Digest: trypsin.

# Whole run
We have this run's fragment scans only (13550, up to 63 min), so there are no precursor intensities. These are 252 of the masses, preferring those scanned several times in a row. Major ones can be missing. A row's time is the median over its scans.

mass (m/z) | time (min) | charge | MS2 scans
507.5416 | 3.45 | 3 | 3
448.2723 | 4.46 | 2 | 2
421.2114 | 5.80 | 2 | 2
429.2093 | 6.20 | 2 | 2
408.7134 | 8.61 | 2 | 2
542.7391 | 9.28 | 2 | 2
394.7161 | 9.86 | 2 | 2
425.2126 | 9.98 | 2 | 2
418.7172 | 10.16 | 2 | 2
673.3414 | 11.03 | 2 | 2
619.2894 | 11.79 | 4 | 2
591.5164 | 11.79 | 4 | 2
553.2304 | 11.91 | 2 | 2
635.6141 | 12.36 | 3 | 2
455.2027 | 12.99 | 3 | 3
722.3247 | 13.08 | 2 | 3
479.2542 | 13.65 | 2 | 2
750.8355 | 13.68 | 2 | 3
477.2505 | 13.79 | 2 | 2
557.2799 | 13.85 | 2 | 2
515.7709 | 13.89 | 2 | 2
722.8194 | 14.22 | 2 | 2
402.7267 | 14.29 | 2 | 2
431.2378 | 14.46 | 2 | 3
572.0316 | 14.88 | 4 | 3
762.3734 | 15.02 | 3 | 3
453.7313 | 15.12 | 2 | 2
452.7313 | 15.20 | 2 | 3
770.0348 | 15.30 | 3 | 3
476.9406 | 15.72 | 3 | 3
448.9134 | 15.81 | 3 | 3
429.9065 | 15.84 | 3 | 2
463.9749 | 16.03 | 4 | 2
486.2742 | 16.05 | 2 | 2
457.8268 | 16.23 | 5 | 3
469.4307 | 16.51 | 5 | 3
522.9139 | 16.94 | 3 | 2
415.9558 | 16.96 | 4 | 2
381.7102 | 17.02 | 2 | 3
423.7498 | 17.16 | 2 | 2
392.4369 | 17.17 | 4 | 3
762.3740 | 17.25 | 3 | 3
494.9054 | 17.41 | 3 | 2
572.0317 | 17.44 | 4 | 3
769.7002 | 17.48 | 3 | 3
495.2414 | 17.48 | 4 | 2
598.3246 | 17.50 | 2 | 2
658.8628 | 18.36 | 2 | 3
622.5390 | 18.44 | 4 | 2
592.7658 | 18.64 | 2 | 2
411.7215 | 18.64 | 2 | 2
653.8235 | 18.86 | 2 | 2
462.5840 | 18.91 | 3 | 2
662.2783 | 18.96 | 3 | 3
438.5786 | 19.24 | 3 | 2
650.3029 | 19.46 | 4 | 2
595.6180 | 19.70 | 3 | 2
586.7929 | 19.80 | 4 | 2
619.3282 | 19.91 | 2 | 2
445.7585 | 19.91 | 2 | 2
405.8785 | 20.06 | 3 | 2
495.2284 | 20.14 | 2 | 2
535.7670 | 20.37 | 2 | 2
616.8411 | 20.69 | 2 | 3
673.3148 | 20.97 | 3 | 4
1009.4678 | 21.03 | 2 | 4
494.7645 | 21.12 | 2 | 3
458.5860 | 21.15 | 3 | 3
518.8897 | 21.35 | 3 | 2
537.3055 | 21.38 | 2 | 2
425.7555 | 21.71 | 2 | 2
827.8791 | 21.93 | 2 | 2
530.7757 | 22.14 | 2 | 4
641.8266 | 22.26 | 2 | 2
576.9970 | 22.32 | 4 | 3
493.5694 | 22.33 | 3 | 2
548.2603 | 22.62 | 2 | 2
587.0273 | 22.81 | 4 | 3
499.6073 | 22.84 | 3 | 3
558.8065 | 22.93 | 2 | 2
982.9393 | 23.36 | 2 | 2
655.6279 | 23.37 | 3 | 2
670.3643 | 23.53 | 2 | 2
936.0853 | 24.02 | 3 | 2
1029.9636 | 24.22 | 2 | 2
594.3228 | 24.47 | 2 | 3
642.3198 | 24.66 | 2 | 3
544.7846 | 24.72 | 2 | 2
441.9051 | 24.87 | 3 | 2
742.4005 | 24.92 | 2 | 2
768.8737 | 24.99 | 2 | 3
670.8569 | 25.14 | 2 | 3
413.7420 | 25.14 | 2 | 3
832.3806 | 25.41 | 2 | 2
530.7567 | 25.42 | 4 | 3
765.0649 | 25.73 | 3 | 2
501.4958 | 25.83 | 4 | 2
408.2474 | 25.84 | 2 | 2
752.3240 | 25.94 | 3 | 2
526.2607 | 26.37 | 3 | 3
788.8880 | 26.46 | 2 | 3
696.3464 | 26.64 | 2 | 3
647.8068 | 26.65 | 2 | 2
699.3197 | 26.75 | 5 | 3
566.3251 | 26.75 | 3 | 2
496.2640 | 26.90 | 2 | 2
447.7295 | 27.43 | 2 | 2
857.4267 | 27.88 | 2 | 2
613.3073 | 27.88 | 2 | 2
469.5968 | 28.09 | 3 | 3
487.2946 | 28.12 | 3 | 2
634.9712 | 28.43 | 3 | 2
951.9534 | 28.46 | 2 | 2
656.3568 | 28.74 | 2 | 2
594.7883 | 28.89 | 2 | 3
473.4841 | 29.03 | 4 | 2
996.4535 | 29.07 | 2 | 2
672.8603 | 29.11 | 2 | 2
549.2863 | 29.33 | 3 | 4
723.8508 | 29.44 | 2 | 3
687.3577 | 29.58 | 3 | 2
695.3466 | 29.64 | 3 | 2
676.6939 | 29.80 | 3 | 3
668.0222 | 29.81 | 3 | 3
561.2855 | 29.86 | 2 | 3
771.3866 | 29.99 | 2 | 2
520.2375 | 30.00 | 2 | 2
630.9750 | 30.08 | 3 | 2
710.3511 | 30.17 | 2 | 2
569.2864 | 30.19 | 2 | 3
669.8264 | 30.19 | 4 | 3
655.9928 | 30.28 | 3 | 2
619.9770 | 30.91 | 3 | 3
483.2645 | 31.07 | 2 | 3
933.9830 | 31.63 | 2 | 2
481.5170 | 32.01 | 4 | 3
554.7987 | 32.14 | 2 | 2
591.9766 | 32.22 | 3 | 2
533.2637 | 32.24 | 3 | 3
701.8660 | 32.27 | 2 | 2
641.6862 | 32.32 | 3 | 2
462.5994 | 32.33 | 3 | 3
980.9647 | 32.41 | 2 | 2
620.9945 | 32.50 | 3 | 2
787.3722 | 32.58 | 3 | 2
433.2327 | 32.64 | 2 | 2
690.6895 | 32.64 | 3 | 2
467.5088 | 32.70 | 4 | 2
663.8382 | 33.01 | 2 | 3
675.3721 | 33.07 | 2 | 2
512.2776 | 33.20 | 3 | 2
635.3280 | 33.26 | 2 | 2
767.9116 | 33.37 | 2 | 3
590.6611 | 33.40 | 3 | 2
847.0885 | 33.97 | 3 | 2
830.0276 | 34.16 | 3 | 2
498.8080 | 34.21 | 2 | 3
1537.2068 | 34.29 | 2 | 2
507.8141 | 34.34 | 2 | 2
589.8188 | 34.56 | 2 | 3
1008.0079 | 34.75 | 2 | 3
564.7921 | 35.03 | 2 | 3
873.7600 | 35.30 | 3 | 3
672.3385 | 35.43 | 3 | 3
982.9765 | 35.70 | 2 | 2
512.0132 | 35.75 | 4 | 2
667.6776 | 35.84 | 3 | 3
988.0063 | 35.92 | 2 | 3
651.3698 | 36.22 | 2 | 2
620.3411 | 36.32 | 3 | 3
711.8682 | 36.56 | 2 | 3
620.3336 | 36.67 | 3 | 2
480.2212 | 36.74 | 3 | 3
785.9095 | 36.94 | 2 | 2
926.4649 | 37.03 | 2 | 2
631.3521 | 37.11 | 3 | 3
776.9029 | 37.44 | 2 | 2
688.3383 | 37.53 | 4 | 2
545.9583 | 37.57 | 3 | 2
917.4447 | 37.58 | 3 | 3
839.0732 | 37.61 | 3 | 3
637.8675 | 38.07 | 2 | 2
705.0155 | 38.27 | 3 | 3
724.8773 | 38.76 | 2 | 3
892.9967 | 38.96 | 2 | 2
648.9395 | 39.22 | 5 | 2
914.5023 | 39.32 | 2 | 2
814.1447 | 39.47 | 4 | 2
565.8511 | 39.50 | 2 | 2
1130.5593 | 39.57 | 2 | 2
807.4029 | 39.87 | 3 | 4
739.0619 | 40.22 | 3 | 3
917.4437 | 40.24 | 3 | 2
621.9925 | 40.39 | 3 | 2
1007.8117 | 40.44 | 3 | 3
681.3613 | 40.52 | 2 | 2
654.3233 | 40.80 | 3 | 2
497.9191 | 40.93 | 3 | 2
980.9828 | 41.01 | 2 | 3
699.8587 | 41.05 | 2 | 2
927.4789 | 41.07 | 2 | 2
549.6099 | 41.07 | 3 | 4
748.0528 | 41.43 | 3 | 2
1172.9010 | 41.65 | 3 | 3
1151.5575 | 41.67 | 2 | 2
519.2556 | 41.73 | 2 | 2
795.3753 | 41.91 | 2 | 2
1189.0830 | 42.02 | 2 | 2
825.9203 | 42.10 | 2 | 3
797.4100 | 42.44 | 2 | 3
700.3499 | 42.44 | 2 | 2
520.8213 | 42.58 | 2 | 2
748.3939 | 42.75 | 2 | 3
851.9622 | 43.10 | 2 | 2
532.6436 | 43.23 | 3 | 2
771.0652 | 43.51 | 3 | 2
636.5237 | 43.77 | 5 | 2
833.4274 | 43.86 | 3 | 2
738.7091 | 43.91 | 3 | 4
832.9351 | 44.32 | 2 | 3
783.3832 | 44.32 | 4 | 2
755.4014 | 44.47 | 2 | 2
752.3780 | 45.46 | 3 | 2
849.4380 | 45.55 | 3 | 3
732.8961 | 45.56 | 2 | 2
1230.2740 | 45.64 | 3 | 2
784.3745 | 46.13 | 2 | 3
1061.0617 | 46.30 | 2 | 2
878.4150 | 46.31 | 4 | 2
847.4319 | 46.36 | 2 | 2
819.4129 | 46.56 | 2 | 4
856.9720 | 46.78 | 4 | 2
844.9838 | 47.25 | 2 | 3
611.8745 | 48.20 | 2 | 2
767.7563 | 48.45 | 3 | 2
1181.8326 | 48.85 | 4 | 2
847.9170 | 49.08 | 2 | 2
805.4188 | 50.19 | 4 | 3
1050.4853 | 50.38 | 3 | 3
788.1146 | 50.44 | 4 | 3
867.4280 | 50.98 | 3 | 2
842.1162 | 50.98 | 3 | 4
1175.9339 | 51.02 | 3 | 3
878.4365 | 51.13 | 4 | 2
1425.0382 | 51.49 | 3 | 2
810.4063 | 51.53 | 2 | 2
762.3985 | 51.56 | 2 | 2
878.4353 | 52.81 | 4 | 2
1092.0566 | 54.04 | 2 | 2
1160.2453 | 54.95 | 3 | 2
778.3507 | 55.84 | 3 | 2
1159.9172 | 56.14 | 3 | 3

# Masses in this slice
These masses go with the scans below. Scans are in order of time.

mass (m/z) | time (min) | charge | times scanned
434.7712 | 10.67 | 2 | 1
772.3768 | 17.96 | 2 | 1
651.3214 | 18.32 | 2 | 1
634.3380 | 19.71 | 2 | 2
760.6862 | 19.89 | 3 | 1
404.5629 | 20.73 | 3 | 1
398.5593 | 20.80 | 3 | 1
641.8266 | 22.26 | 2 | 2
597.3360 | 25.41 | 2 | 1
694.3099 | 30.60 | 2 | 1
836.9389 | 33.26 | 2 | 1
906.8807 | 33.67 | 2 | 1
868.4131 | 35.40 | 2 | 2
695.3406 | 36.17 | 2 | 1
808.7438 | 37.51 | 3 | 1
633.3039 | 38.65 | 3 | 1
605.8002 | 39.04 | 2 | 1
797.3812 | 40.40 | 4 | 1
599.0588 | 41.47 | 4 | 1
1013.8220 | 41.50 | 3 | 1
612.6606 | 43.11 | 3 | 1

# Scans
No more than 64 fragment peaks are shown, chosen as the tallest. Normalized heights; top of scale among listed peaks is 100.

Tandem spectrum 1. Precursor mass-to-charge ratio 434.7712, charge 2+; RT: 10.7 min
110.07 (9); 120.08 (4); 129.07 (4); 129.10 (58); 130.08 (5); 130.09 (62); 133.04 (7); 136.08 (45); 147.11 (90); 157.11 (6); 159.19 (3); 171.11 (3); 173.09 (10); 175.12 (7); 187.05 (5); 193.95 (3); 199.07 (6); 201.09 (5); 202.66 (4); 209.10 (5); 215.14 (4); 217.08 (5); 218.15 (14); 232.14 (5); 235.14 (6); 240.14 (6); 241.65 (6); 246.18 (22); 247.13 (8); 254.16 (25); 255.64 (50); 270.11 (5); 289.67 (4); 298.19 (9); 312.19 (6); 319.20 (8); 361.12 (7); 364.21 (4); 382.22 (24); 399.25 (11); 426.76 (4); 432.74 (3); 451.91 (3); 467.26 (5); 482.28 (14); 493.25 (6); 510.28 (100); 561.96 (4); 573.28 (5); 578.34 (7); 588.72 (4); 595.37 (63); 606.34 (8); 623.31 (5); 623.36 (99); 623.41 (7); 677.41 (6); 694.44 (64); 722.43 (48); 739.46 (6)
Proposed peptide: RPQQLVK (confidence 0.95)
Marked peaks:
  147.11 y1
  246.18 y2
  254.16 b2
  382.22 b3
  510.28 b4
  255.64 b4++
  623.36 b5
  312.19 b5++
  722.43 b6
  129.10 y1-H2O
  130.09 y1-NH3
  364.21 b3-H2O
  493.25 b4-NH3
  247.13 b4-NH3++
  606.34 b5-NH3
  482.28 a4
  595.37 a5
  694.44 a6
  467.26 PQQL internal

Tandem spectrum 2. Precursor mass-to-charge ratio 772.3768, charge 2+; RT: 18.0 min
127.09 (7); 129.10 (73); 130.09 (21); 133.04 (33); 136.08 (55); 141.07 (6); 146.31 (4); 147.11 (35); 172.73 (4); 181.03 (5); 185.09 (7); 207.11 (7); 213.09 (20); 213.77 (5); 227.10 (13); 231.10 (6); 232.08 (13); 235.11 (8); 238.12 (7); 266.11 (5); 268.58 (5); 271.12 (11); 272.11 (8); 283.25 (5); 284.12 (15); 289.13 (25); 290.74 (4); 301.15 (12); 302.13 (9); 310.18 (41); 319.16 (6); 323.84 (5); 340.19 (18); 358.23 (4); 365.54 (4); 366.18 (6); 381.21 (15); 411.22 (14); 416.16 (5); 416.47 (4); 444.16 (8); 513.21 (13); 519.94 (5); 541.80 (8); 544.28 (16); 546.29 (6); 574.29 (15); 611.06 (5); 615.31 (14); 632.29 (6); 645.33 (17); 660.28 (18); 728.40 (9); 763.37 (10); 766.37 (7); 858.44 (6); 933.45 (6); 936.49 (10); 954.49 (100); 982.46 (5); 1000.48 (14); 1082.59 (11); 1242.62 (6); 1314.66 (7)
Proposed peptide: ETAC(+57.02)KPEIAYAYK (confidence 0.99)
Marked peaks:
  147.11 y1
  310.18 y2
  381.21 y3
  544.28 y4
  615.31 y5
  728.40 y6
  954.49 y8
  1082.59 y9
  541.80 y9++
  1242.62 y10
  231.10 b2
  302.13 b3
  1000.48 b9
  129.10 y1-H2O
  130.09 y1-NH3
  936.49 y8-H2O
  213.09 b2-H2O
  284.12 b3-H2O
  444.16 b4-H2O
  982.46 b9-H2O
  763.37 precursor-H2O++
  207.11 AY-CO internal
  227.10 PE internal
  232.08 AC(+57.02) internal
  235.11 AY internal
  289.13 C(+57.02)K internal
  340.19 PEI internal
  411.22 PEIA internal
  574.29 PEIAY internal
  645.33 PEIAYA internal
  133.04 Imm-C(cam)
  136.08 Imm-Y

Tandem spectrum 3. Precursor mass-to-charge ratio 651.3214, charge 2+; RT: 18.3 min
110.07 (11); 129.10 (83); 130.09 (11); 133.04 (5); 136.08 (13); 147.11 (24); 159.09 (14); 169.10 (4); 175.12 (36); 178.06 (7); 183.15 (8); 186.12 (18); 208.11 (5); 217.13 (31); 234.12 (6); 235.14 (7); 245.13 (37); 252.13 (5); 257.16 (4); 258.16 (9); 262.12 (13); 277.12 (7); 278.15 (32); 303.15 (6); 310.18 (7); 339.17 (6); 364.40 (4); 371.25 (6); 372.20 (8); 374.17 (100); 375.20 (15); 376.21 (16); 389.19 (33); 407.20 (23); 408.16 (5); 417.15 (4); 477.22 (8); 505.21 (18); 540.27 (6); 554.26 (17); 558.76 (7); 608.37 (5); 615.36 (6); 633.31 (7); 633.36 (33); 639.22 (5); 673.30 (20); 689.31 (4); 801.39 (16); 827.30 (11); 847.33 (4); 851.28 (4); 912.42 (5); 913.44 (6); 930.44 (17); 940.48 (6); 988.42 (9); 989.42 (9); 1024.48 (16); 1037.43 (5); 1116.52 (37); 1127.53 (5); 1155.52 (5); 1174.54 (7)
Proposed peptide: none found

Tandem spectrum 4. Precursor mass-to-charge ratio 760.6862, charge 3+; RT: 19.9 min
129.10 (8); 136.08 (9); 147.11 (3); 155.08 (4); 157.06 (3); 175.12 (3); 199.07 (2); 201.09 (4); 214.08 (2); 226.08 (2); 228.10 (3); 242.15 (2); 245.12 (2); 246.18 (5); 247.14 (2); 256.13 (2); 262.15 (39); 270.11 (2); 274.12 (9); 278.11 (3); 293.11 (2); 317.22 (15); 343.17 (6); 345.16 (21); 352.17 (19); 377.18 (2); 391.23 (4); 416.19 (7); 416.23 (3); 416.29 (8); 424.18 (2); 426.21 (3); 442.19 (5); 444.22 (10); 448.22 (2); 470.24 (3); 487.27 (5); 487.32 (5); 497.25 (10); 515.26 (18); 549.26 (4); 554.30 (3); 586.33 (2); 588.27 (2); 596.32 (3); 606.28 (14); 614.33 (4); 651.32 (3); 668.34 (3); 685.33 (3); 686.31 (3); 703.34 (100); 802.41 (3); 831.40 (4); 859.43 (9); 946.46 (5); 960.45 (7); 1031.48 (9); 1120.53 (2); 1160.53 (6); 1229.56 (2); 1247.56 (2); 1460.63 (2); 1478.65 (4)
Proposed peptide: KYVYNYEAESSSGVPGTADSR (confidence 0.99)
Marked peaks:
  175.12 y1
  262.15 y2
  377.18 y3
  448.22 y4
  549.26 y5
  606.28 y6
  703.34 y7
  352.17 y7++
  802.41 y8
  859.43 y9
  946.46 y10
  1120.53 y12
  391.23 b3
  554.30 b4
  668.34 b5
  831.40 b6
  960.45 b7
  1031.48 b8
  1160.53 b9
  1247.56 b10
  1478.65 b13
  245.12 y2-NH3
  588.27 y6-H2O
  685.33 y7-H2O
  686.31 y7-NH3
  343.17 y7-H2O++
  651.32 b5-NH3
  1229.56 b10-H2O
  1460.63 b13-H2O
  155.08 PG internal
  201.09 EA internal
  256.13 PGT internal
  278.11 YN internal
  293.11 YE internal
  442.19 PGTAD internal
  136.08 Imm-Y

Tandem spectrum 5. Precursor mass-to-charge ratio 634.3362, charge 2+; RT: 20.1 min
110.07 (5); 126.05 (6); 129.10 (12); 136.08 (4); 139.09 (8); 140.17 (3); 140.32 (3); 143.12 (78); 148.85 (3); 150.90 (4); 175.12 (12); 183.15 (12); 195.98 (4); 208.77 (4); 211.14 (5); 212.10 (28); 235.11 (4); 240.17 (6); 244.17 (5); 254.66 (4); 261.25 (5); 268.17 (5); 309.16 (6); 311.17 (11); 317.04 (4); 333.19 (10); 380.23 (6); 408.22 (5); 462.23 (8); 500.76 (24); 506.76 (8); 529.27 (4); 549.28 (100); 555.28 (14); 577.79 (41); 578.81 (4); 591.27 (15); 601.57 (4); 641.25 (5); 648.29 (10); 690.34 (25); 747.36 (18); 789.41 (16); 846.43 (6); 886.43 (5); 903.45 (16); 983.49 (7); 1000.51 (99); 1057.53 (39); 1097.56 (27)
Proposed peptide: IPGSHFPRSNR (confidence 0.55)
Marked peaks:
  175.12 y1
  1000.51 y8
  500.76 y8++
  1057.53 y9
  529.27 y9++
  577.79 y10++
  211.14 b2
  268.17 b3
  183.15 a2
  240.17 a3
  110.07 Imm-H

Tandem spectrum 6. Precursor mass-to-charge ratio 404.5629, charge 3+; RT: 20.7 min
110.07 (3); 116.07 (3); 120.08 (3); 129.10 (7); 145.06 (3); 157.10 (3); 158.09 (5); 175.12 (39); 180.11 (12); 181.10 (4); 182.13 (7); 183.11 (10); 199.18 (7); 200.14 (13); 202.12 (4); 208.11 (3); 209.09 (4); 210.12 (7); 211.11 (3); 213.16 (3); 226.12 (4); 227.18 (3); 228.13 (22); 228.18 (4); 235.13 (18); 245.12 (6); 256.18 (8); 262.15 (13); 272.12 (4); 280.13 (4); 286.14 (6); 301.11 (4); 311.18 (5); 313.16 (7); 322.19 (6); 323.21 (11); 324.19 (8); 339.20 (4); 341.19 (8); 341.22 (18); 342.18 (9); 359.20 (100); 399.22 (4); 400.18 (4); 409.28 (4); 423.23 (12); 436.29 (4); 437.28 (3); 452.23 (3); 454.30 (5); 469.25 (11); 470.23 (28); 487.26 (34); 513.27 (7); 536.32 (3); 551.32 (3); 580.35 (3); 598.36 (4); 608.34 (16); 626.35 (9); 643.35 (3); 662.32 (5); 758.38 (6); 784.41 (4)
Proposed peptide: QVLLN(+0.98)GVQPSR (confidence 0.99)
Marked peaks:
  175.12 y1
  262.15 y2
  359.20 y3
  180.11 y3++
  487.26 y4
  643.35 y6
  758.38 y7
  228.13 b2
  341.22 b3
  454.30 b4
  626.35 b6
  158.09 y1-NH3
  245.12 y2-NH3
  341.19 y3-H2O
  342.18 y3-NH3
  469.25 y4-H2O
  470.23 y4-NH3
  235.13 y4-H2O++
  210.12 b2-H2O
  211.11 b2-NH3
  323.21 b3-H2O
  324.19 b3-NH3
  436.29 b4-H2O
  437.28 b4-NH3
  551.32 b5-H2O
  608.34 b6-H2O
  200.14 a2
  598.36 a6
  129.10 GV-CO internal
  157.10 GV internal
  199.18 LL-CO internal
  213.16 VL internal
  226.12 QP internal
  227.18 LL internal
  272.12 N(+0.98)GV internal
  286.14 LN(+0.98)G internal
  399.22 LLN(+0.98)G internal
  400.18 N(+0.98)GVQ internal

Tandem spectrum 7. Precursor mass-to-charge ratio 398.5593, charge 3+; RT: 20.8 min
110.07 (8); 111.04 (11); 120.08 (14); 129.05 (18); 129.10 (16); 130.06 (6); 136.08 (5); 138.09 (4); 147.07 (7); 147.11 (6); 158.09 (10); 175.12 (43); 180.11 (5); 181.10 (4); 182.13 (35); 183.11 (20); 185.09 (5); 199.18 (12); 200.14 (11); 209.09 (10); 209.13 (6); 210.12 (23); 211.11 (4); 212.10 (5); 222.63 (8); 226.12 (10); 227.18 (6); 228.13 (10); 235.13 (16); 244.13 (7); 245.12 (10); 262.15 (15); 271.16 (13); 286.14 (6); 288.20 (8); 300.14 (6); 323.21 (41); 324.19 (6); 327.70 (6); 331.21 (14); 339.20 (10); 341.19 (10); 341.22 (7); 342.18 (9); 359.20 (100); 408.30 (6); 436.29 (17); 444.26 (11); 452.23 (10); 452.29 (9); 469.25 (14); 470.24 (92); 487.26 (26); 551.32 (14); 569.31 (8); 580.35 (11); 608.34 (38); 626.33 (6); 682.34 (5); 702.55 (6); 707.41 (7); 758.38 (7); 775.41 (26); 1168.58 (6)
Against scan 6, this peptide measures about 18.01 Da lighter. Shared peaks include scan 6's y1, y2, y3, y3++ and y4. Moved by the same mass: scan 6's b6 to 608.34.
Proposed peptide: (-17.03)-QVLLNGVQPSR (confidence 0.99)
Marked peaks:
  175.12 y1
  262.15 y2
  359.20 y3
  180.11 y3++
  487.26 y4
  211.11 b2
  324.19 b3
  551.32 b5
  608.34 b6
  707.41 b7
  158.09 y1-NH3
  245.12 y2-NH3
  341.19 y3-H2O
  342.18 y3-NH3
  469.25 y4-H2O
  470.24 y4-NH3
  235.13 y4-H2O++
  569.31 y5-NH3
  626.33 y6-NH3
  183.11 a2
  580.35 a6
  185.09 PS internal
  199.18 LL-CO internal
  200.14 LN-CO internal
  226.12 QP internal
  227.18 LL internal
  228.13 LN internal
  341.22 LLN internal

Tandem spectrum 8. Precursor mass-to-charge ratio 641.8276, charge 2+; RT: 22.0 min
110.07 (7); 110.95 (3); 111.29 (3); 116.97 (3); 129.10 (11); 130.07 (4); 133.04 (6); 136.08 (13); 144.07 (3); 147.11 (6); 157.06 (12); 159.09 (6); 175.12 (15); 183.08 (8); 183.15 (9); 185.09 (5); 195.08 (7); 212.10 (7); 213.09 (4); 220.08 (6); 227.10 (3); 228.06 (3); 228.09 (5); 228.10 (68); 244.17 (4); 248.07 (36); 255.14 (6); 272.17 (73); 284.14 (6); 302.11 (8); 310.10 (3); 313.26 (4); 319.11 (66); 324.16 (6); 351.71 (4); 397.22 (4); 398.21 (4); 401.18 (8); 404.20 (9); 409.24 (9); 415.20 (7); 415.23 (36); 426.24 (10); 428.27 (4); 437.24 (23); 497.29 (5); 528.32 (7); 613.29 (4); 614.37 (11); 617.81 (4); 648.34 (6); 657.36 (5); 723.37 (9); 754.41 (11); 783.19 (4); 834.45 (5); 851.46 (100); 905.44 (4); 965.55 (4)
Proposed peptide: SC(+57.02)ALPPELPNGK (confidence 0.99)
Marked peaks:
  147.11 y1
  415.23 y4
  528.32 y5
  657.36 y6
  754.41 y7
  851.46 y8
  426.24 y8++
  248.07 b2
  319.11 b3
  129.10 y1-H2O
  397.22 y4-H2O
  398.21 y4-NH3
  220.08 a2
  212.10 PN internal
  227.10 PE internal
  324.16 PPE internal
  437.24 LPPE internal
  648.34 PPELPN internal
  133.04 Imm-C(cam)

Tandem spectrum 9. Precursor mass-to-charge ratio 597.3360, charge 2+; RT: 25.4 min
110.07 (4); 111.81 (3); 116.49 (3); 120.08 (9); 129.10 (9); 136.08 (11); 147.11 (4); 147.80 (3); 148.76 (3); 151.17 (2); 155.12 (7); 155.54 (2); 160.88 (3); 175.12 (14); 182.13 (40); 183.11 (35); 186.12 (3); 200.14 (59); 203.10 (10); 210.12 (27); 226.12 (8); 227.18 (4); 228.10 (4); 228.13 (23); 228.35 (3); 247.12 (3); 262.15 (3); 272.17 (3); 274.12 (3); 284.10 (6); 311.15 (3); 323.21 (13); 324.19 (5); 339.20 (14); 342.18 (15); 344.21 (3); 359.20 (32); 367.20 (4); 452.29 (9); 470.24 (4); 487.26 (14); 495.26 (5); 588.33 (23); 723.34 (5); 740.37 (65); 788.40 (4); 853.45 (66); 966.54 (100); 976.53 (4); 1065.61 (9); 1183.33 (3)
The same neutral mass as scan 7, at another charge, but 5 min later. A modification may sit on another residue here, which would move the fragments between the two sites. The peaks in common include scan 7's y1, y2, y3 and y4.
Proposed peptide: QVLLN(-17.03)GVQPSR (confidence 0.70)
Marked peaks:
  175.12 y1
  262.15 y2
  359.20 y3
  487.26 y4
  740.37 y7
  853.45 y8
  966.54 y9
  1065.61 y10
  228.13 b2
  342.18 y3-NH3
  470.24 y4-NH3
  723.34 y7-NH3
  210.12 b2-H2O
  323.21 b3-H2O
  324.19 b3-NH3
  200.14 a2
  588.33 precursor-H2O++
  226.12 QP internal
  227.18 LL internal
  367.20 LN(-17.03)GV internal

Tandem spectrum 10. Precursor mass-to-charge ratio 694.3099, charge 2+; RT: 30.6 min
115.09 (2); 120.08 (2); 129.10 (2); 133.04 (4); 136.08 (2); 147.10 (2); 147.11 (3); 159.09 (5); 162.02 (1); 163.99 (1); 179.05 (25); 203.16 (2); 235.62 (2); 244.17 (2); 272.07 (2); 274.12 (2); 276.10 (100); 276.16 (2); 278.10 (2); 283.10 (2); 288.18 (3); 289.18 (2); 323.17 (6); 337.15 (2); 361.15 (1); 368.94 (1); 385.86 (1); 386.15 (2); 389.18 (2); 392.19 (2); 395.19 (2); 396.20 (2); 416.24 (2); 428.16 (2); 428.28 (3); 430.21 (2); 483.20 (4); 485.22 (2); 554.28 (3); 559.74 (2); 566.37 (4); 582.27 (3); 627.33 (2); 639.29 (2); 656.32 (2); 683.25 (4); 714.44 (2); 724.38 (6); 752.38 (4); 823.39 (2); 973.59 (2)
Proposed peptide: WSSPPQC(+57.02)VGLPC(+57.02) (confidence 0.40)
Marked peaks:
  179.05 y1
  276.10 y2
  389.18 y3
  274.12 b2
  361.15 b3
  323.17 PPQ internal
  386.15 PQC(+57.02) internal
  430.21 C(+57.02)VGL internal
  483.20 PPQC(+57.02) internal
  485.22 PQC(+57.02)V internal
  582.27 PPQC(+57.02)V internal
  639.29 PPQC(+57.02)VG internal
  133.04 Imm-C(cam)
  159.09 Imm-W

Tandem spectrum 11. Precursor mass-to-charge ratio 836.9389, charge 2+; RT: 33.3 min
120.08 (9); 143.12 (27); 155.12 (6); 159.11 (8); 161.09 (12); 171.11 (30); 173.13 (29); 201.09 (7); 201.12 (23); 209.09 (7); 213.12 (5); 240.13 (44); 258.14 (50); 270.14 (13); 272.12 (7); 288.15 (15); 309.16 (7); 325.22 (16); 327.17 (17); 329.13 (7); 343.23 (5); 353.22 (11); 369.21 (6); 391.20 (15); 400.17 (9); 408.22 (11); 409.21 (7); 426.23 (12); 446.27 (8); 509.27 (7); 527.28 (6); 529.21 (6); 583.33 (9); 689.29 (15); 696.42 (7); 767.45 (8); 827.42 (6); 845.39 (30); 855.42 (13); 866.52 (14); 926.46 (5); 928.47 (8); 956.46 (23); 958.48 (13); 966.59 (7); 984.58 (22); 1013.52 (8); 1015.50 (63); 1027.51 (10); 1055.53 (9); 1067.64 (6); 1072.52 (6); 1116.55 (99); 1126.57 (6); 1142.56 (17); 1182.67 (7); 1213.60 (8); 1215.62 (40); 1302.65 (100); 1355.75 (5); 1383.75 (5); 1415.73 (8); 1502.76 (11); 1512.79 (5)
Proposed peptide: GLSISVTGIRPC(+57.02)AAEAA (confidence 0.99)
Marked peaks:
  161.09 y2
  689.29 y7
  845.39 y8
  958.48 y9
  1015.50 y10
  1116.55 y11
  1215.62 y12
  1302.65 y13
  1415.73 y14
  1502.76 y15
  171.11 b2
  258.14 b3
  984.58 b10
  1383.75 b14
  1512.79 b15
  272.12 y3-H2O
  240.13 b3-H2O
  353.22 b4-H2O
  143.12 a2
  1355.75 a14
  173.13 LS-CO internal
  201.09 AE internal
  201.12 LS internal
  270.14 SIS-H2O internal
  288.15 SIS internal
  329.13 PC(+57.02)A internal
  400.17 PC(+57.02)AA internal
  529.21 PC(+57.02)AAE internal

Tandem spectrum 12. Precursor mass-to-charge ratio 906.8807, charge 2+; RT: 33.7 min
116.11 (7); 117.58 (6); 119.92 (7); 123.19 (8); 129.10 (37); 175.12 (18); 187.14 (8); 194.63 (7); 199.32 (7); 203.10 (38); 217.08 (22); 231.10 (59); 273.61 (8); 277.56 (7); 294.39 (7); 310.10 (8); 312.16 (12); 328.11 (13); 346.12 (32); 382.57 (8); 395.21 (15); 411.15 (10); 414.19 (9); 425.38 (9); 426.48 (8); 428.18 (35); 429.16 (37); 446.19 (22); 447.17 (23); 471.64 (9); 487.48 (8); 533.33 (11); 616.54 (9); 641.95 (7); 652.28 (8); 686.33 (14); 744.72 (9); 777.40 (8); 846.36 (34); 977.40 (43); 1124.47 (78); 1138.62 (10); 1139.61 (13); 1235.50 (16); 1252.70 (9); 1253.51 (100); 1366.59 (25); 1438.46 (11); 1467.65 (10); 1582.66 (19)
Proposed peptide: TEDTIEFMC(+57.02)QYGYR (confidence 0.99)
Marked peaks:
  175.12 y1
  395.21 y3
  686.33 y5
  846.36 y6
  977.40 y7
  1124.47 y8
  1253.51 y9
  1366.59 y10
  1467.65 y11
  1582.66 y12
  231.10 b2
  346.12 b3
  447.17 b4
  1235.50 y9-H2O
  328.11 b3-H2O
  429.16 b4-H2O
  203.10 a2
  217.08 DT internal

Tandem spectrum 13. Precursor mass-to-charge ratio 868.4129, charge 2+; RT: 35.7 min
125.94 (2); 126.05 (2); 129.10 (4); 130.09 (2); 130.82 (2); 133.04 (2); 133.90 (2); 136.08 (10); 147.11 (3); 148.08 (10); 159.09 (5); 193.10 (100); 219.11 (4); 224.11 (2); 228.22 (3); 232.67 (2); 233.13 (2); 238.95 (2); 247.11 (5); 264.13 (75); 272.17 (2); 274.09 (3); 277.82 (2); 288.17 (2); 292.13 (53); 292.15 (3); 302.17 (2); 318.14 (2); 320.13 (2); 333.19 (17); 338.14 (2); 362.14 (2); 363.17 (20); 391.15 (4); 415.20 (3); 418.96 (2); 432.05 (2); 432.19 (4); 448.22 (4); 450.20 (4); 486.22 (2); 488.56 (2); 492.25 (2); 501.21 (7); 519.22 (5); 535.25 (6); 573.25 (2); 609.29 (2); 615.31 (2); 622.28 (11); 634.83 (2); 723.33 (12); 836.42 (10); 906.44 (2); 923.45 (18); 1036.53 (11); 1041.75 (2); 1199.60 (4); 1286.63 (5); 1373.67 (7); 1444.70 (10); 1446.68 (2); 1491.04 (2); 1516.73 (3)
Proposed peptide: (+57.02)-YAASSYLSLTSSDWK (confidence 0.70)
Marked peaks:
  147.11 y1
  333.19 y2
  448.22 y3
  535.25 y4
  622.28 y5
  723.33 y6
  836.42 y7
  923.45 y8
  1036.53 y9
  1199.60 y10
  1286.63 y11
  1373.67 y12
  1444.70 y13
  292.13 b2
  363.17 b3
  450.20 b4
  129.10 y1-H2O
  130.09 y1-NH3
  432.19 b4-H2O
  519.22 b5-H2O
  193.10 a1
  264.13 a2
  302.17 SLT internal
  320.13 SSY-H2O internal
  338.14 SSY internal
  391.15 TSSD internal
  136.08 Imm-Y
  159.09 Imm-W

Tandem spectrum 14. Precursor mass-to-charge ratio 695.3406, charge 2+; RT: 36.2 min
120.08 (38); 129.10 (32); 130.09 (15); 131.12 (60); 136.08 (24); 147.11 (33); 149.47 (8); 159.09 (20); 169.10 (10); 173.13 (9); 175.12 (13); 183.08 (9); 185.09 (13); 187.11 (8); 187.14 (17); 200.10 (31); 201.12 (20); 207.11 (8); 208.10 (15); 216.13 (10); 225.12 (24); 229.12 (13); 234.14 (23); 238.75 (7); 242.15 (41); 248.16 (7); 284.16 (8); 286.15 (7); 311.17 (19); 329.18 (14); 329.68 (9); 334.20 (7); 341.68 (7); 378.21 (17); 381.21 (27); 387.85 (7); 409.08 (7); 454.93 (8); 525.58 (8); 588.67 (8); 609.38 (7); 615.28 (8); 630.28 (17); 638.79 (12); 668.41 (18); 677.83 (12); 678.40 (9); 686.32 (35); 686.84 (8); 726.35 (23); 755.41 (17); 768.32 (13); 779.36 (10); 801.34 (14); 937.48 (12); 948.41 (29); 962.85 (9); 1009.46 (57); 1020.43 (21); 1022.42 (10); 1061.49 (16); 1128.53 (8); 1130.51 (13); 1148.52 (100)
Proposed peptide: LQSLFDAPDFSK plus a sodium ion in place of a proton (+21.982 Da), site not determined (confidence 0.90)
Marked peaks:
  147.11 y1
  234.14 y2
  381.21 y3
  615.28 y5
  686.32 y6
  801.34 y7
  948.41 y8
  1061.49 y9
  1148.52 y10
  638.79 y11++
  242.15 b2
  329.18 b3
  1009.46 b9
  129.10 y1-H2O
  130.09 y1-NH3
  216.13 y2-H2O
  1130.51 y10-H2O
  630.28 y11-NH3++
  225.12 b2-NH3
  311.17 b3-H2O
  169.10 AP internal
  173.13 SL-CO internal
  201.12 SL internal
  120.08 Imm-F

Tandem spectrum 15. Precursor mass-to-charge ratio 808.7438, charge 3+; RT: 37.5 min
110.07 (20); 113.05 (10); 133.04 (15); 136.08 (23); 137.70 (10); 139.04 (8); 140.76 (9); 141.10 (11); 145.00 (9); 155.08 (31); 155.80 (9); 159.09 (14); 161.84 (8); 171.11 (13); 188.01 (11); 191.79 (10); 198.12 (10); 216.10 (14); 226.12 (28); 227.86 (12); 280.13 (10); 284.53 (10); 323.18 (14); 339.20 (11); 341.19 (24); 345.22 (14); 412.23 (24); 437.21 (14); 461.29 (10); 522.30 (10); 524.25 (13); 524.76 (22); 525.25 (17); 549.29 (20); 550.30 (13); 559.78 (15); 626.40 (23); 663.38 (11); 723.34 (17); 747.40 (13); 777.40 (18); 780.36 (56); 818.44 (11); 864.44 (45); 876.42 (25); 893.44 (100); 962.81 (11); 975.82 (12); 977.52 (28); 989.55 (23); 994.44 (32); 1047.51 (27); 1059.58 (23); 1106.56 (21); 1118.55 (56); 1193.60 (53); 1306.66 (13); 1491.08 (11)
Proposed peptide: AVEHLDDLPGALSELSDLHAH(+57.02)K (confidence 0.70)
Marked peaks:
  341.19 y2
  412.23 y3
  549.29 y4
  777.40 y6
  864.44 y7
  977.52 y8
  1106.56 y9
  1193.60 y10
  1306.66 y11
  171.11 b2
  437.21 b4
  550.30 b5
  780.36 b7
  893.44 b8
  1047.51 b10
  1118.55 b11
  559.78 b11++
  323.18 y2-H2O
  522.30 a5
  155.08 PG internal
  226.12 PGA internal
  339.20 LPGA internal
  110.07 Imm-H

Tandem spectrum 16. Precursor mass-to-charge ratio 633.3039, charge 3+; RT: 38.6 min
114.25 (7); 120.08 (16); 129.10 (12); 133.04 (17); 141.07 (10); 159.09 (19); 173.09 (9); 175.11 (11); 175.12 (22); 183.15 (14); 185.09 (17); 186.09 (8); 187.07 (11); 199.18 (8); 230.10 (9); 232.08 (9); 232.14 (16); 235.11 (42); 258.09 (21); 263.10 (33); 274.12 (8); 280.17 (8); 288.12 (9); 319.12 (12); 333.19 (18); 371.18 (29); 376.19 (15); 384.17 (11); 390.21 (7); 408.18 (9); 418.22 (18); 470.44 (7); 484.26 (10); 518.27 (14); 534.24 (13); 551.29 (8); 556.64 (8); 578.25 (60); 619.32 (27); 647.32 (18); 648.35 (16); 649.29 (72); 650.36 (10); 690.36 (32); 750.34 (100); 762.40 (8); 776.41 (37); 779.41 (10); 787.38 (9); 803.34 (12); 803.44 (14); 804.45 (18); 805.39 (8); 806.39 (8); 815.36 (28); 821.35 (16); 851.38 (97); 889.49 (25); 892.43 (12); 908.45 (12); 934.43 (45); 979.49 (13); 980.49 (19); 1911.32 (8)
Proposed peptide: LPC(+57.02)LYTGEITTAC(+57.02)WGR (confidence 0.99)
Marked peaks:
  175.12 y1
  232.14 y2
  418.22 y3
  578.25 y4
  649.29 y5
  750.34 y6
  851.38 y7
  371.18 b3
  484.26 b4
  647.32 b5
  805.39 b7
  934.43 b8
  787.38 b7-H2O
  183.15 a2
  173.09 TA internal
  187.07 GE internal
  230.10 PC(+57.02)-CO internal
  232.08 AC(+57.02) internal
  258.09 PC(+57.02) internal
  274.12 C(+57.02)L internal
  288.12 TGE internal
  534.24 PC(+57.02)LY internal
  133.04 Imm-C(cam)
  159.09 Imm-W
  806.39 b7 13C
Probable second peptide in the scan: QHVVSVEEALLATGQWK, 3+, precursor 632.34. Ions: y2 333.19, y4 518.27, b5 551.29, y5 619.32, b6 650.36, y6 690.36, b7 779.41, y7 803.44, b8 908.45, b9 979.49

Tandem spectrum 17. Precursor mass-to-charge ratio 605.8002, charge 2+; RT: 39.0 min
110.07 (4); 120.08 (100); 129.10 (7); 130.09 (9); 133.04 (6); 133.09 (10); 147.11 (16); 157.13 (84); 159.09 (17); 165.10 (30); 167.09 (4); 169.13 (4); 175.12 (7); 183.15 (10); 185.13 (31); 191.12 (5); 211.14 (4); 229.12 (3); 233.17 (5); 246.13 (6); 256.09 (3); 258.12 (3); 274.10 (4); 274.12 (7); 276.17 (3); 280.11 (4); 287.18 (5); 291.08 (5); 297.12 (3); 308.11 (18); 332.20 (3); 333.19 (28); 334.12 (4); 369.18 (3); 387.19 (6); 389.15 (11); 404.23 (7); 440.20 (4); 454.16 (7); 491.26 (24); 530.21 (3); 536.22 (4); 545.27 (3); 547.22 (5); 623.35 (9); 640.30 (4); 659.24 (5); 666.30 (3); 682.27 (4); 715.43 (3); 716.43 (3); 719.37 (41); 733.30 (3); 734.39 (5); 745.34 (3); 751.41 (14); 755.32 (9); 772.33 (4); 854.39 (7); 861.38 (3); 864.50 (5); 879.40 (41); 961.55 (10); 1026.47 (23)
Proposed peptide: ALFC(+57.02)LDSAWK (confidence 0.99)
Marked peaks:
  147.11 y1
  333.19 y2
  404.23 y3
  491.26 y4
  719.37 y6
  879.40 y7
  440.20 y7++
  1026.47 y8
  185.13 b2
  332.20 b3
  129.10 y1-H2O
  130.09 y1-NH3
  157.13 a2
  229.12 LD internal
  246.13 C(+57.02)L-CO internal
  256.09 DSA-H2O internal
  258.12 AW internal
  274.10 DSA internal
  274.12 C(+57.02)L internal
  280.11 FC(+57.02)-CO internal
  308.11 FC(+57.02) internal
  387.19 LDSA internal
  389.15 C(+57.02)LD internal
  536.22 FC(+57.02)LD internal
  120.08 Imm-F
  133.04 Imm-C(cam)
  159.09 Imm-W

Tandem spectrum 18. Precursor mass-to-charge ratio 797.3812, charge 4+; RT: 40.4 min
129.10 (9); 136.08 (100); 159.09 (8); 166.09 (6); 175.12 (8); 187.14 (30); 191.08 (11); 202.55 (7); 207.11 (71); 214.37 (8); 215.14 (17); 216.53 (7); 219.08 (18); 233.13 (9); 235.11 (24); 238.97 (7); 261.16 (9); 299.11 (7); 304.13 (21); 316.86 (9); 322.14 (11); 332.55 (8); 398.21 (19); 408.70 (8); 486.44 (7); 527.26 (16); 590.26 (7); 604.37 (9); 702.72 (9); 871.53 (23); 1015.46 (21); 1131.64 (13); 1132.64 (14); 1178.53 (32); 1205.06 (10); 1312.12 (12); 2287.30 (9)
Proposed peptide: AYSMLTITERDWLSQNVYTC(+57.02)QVEHNK (confidence 0.90)
Marked peaks:
  261.16 y2
  398.21 y3
  527.26 y4
  1015.46 y8
  1178.53 y9
  235.11 b2
  322.14 b3
  129.10 y1-H2O
  304.13 b3-H2O
  207.11 a2
  187.14 LT-CO internal
  191.08 SM-CO internal
  215.14 LT internal
  219.08 SM internal
  136.08 Imm-Y
  159.09 Imm-W

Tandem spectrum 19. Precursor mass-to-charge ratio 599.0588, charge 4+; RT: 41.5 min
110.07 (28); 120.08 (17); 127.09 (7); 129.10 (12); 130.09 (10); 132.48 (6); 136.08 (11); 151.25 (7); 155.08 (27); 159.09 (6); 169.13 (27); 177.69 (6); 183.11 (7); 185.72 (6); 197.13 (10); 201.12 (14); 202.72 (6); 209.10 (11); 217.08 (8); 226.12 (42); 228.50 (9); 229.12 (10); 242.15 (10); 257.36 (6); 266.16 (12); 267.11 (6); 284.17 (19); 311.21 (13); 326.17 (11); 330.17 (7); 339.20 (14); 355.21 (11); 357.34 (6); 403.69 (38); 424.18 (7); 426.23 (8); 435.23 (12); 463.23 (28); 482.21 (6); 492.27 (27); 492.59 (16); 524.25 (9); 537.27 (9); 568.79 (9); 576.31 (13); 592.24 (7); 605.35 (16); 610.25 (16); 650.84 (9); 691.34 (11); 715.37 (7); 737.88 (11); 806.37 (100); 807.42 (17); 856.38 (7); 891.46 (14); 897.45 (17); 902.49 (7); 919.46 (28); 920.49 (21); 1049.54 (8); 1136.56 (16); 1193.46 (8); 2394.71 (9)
Proposed peptide: (+26.02)-AVEHLDDLPGALSELSDLHAHK (confidence 0.80)
Marked peaks:
  284.17 y2
  355.21 y3
  492.27 y4
  605.35 y5
  807.42 y7
  920.49 y8
  1049.54 y9
  1136.56 y10
  568.79 y10++
  737.88 y14++
  197.13 b2
  326.17 b3
  463.23 b4
  576.31 b5
  691.34 b6
  806.37 b7
  403.69 b7++
  919.46 b8
  537.27 b10++
  129.10 y1-H2O
  130.09 y1-NH3
  266.16 y2-H2O
  902.49 y8-H2O
  169.13 a2
  435.23 a4
  891.46 a8
  127.09 PG-CO internal
  155.08 PG internal
  183.11 LS-H2O internal
  201.12 LS internal
  209.10 HA internal
  217.08 SE internal
  226.12 PGA internal
  229.12 VE internal
  242.15 GAL internal
  267.11 EH internal
  330.17 LSE internal
  339.20 LPGA internal
  426.23 PGALS internal
  110.07 Imm-H

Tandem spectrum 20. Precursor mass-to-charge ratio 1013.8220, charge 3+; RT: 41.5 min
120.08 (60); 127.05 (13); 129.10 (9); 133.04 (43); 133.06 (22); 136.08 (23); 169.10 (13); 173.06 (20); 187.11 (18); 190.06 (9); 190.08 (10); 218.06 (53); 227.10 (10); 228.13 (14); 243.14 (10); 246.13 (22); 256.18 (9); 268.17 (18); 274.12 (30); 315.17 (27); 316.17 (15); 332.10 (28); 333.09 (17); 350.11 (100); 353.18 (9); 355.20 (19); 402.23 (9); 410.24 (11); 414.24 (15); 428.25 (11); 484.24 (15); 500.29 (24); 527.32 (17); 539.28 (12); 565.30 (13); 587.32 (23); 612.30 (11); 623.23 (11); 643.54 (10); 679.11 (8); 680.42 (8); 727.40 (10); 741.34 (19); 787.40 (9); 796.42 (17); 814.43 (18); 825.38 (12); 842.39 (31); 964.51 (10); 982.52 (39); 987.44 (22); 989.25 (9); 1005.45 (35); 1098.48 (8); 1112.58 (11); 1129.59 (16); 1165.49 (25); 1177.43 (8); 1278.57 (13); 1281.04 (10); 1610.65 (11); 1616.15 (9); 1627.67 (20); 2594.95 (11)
Proposed peptide: VSVQLEASPAFLAVPEKEQETYC(+57.02)IC(+57.02)GN (confidence 0.90)
Marked peaks:
  133.06 y1
  190.08 y2
  350.11 y3
  623.23 y5
  1627.67 y13
  187.11 b2
  414.24 b4
  527.32 b5
  727.40 b7
  814.43 b8
  982.52 b10
  1129.59 b11
  173.06 y2-NH3
  332.10 y3-H2O
  333.09 y3-NH3
  1610.65 y13-NH3
  169.10 b2-H2O
  268.17 b3-H2O
  796.42 b8-H2O
  964.51 b10-H2O
  190.06 C(+57.02)G-CO internal
  218.06 C(+57.02)G internal
  227.10 PE internal
  228.13 VQ internal
  243.14 LE internal
  246.13 C(+57.02)I-CO internal
  274.12 C(+57.02)I internal
  315.17 SVQ internal
  316.17 PAF internal
  355.20 PEK internal
  428.25 SVQL internal
  484.24 PEKE internal
  500.29 PAFLA internal
  612.30 PEKEQ internal
  741.34 PEKEQE internal
  120.08 Imm-F
  133.04 Imm-C(cam)
  136.08 Imm-Y

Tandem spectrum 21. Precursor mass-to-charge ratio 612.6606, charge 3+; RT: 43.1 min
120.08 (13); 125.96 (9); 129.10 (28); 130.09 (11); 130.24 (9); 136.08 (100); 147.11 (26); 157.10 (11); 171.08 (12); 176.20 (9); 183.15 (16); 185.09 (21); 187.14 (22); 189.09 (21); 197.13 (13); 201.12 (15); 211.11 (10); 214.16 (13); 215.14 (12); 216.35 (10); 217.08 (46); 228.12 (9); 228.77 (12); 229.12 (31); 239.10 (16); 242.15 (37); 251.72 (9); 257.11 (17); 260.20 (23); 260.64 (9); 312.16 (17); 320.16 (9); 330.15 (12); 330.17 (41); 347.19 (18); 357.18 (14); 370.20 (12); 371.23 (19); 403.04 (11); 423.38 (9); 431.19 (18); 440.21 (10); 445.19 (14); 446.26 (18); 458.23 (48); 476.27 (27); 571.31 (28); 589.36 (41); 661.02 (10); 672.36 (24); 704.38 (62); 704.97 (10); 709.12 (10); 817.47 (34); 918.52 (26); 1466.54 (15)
Proposed peptide: TDLQIPSYTLDLSEIK (confidence 0.99)
Marked peaks:
  147.11 y1
  260.20 y2
  476.27 y4
  589.36 y5
  704.38 y6
  817.47 y7
  918.52 y8
  217.08 b2
  330.17 b3
  458.23 b4
  571.31 b5
  129.10 y1-H2O
  130.09 y1-NH3
  371.23 y3-H2O
  312.16 b3-H2O
  440.21 b4-H2O
  189.09 a2
  157.10 PS-CO internal
  185.09 PS internal
  187.14 TL-CO internal
  197.13 TL-H2O internal
  201.12 LS internal
  214.16 LQ-CO internal
  215.14 TL internal
  229.12 DL internal
  242.15 LQ internal
  357.18 DLQ internal
  445.19 DLSE internal
  136.08 Imm-Y

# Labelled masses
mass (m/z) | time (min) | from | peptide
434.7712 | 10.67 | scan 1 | RPQQLVK
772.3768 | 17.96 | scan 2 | ETAC(+57.02)KPEIAYAYK
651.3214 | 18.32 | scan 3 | unknown
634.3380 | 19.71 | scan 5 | IPGSHFPRSNR (uncertain)
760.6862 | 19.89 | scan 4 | KYVYNYEAESSSGVPGTADSR
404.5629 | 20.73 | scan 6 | QVLLN(+0.98)GVQPSR
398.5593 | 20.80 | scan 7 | (-17.03)-QVLLNGVQPSR
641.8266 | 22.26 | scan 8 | SC(+57.02)ALPPELPNGK
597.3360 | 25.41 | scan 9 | QVLLN(-17.03)GVQPSR (uncertain)
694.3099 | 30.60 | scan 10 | WSSPPQC(+57.02)VGLPC(+57.02) (only a guess)
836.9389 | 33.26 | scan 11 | GLSISVTGIRPC(+57.02)AAEAA
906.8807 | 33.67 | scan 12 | TEDTIEFMC(+57.02)QYGYR
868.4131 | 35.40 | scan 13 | (+57.02)-YAASSYLSLTSSDWK (uncertain)
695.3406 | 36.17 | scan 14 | LQSLFDAPDFSK, carrying a sodium ion in place of a proton (+21.982 Da) at an undetermined site
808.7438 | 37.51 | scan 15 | AVEHLDDLPGALSELSDLHAH(+57.02)K (uncertain)
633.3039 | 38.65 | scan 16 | LPC(+57.02)LYTGEITTAC(+57.02)WGR
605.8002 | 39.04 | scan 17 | ALFC(+57.02)LDSAWK
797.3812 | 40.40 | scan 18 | AYSMLTITERDWLSQNVYTC(+57.02)QVEHNK
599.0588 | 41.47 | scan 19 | (+26.02)-AVEHLDDLPGALSELSDLHAHK (uncertain)
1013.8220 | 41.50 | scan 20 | VSVQLEASPAFLAVPEKEQETYC(+57.02)IC(+57.02)GN
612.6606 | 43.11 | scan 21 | TDLQIPSYTLDLSEIK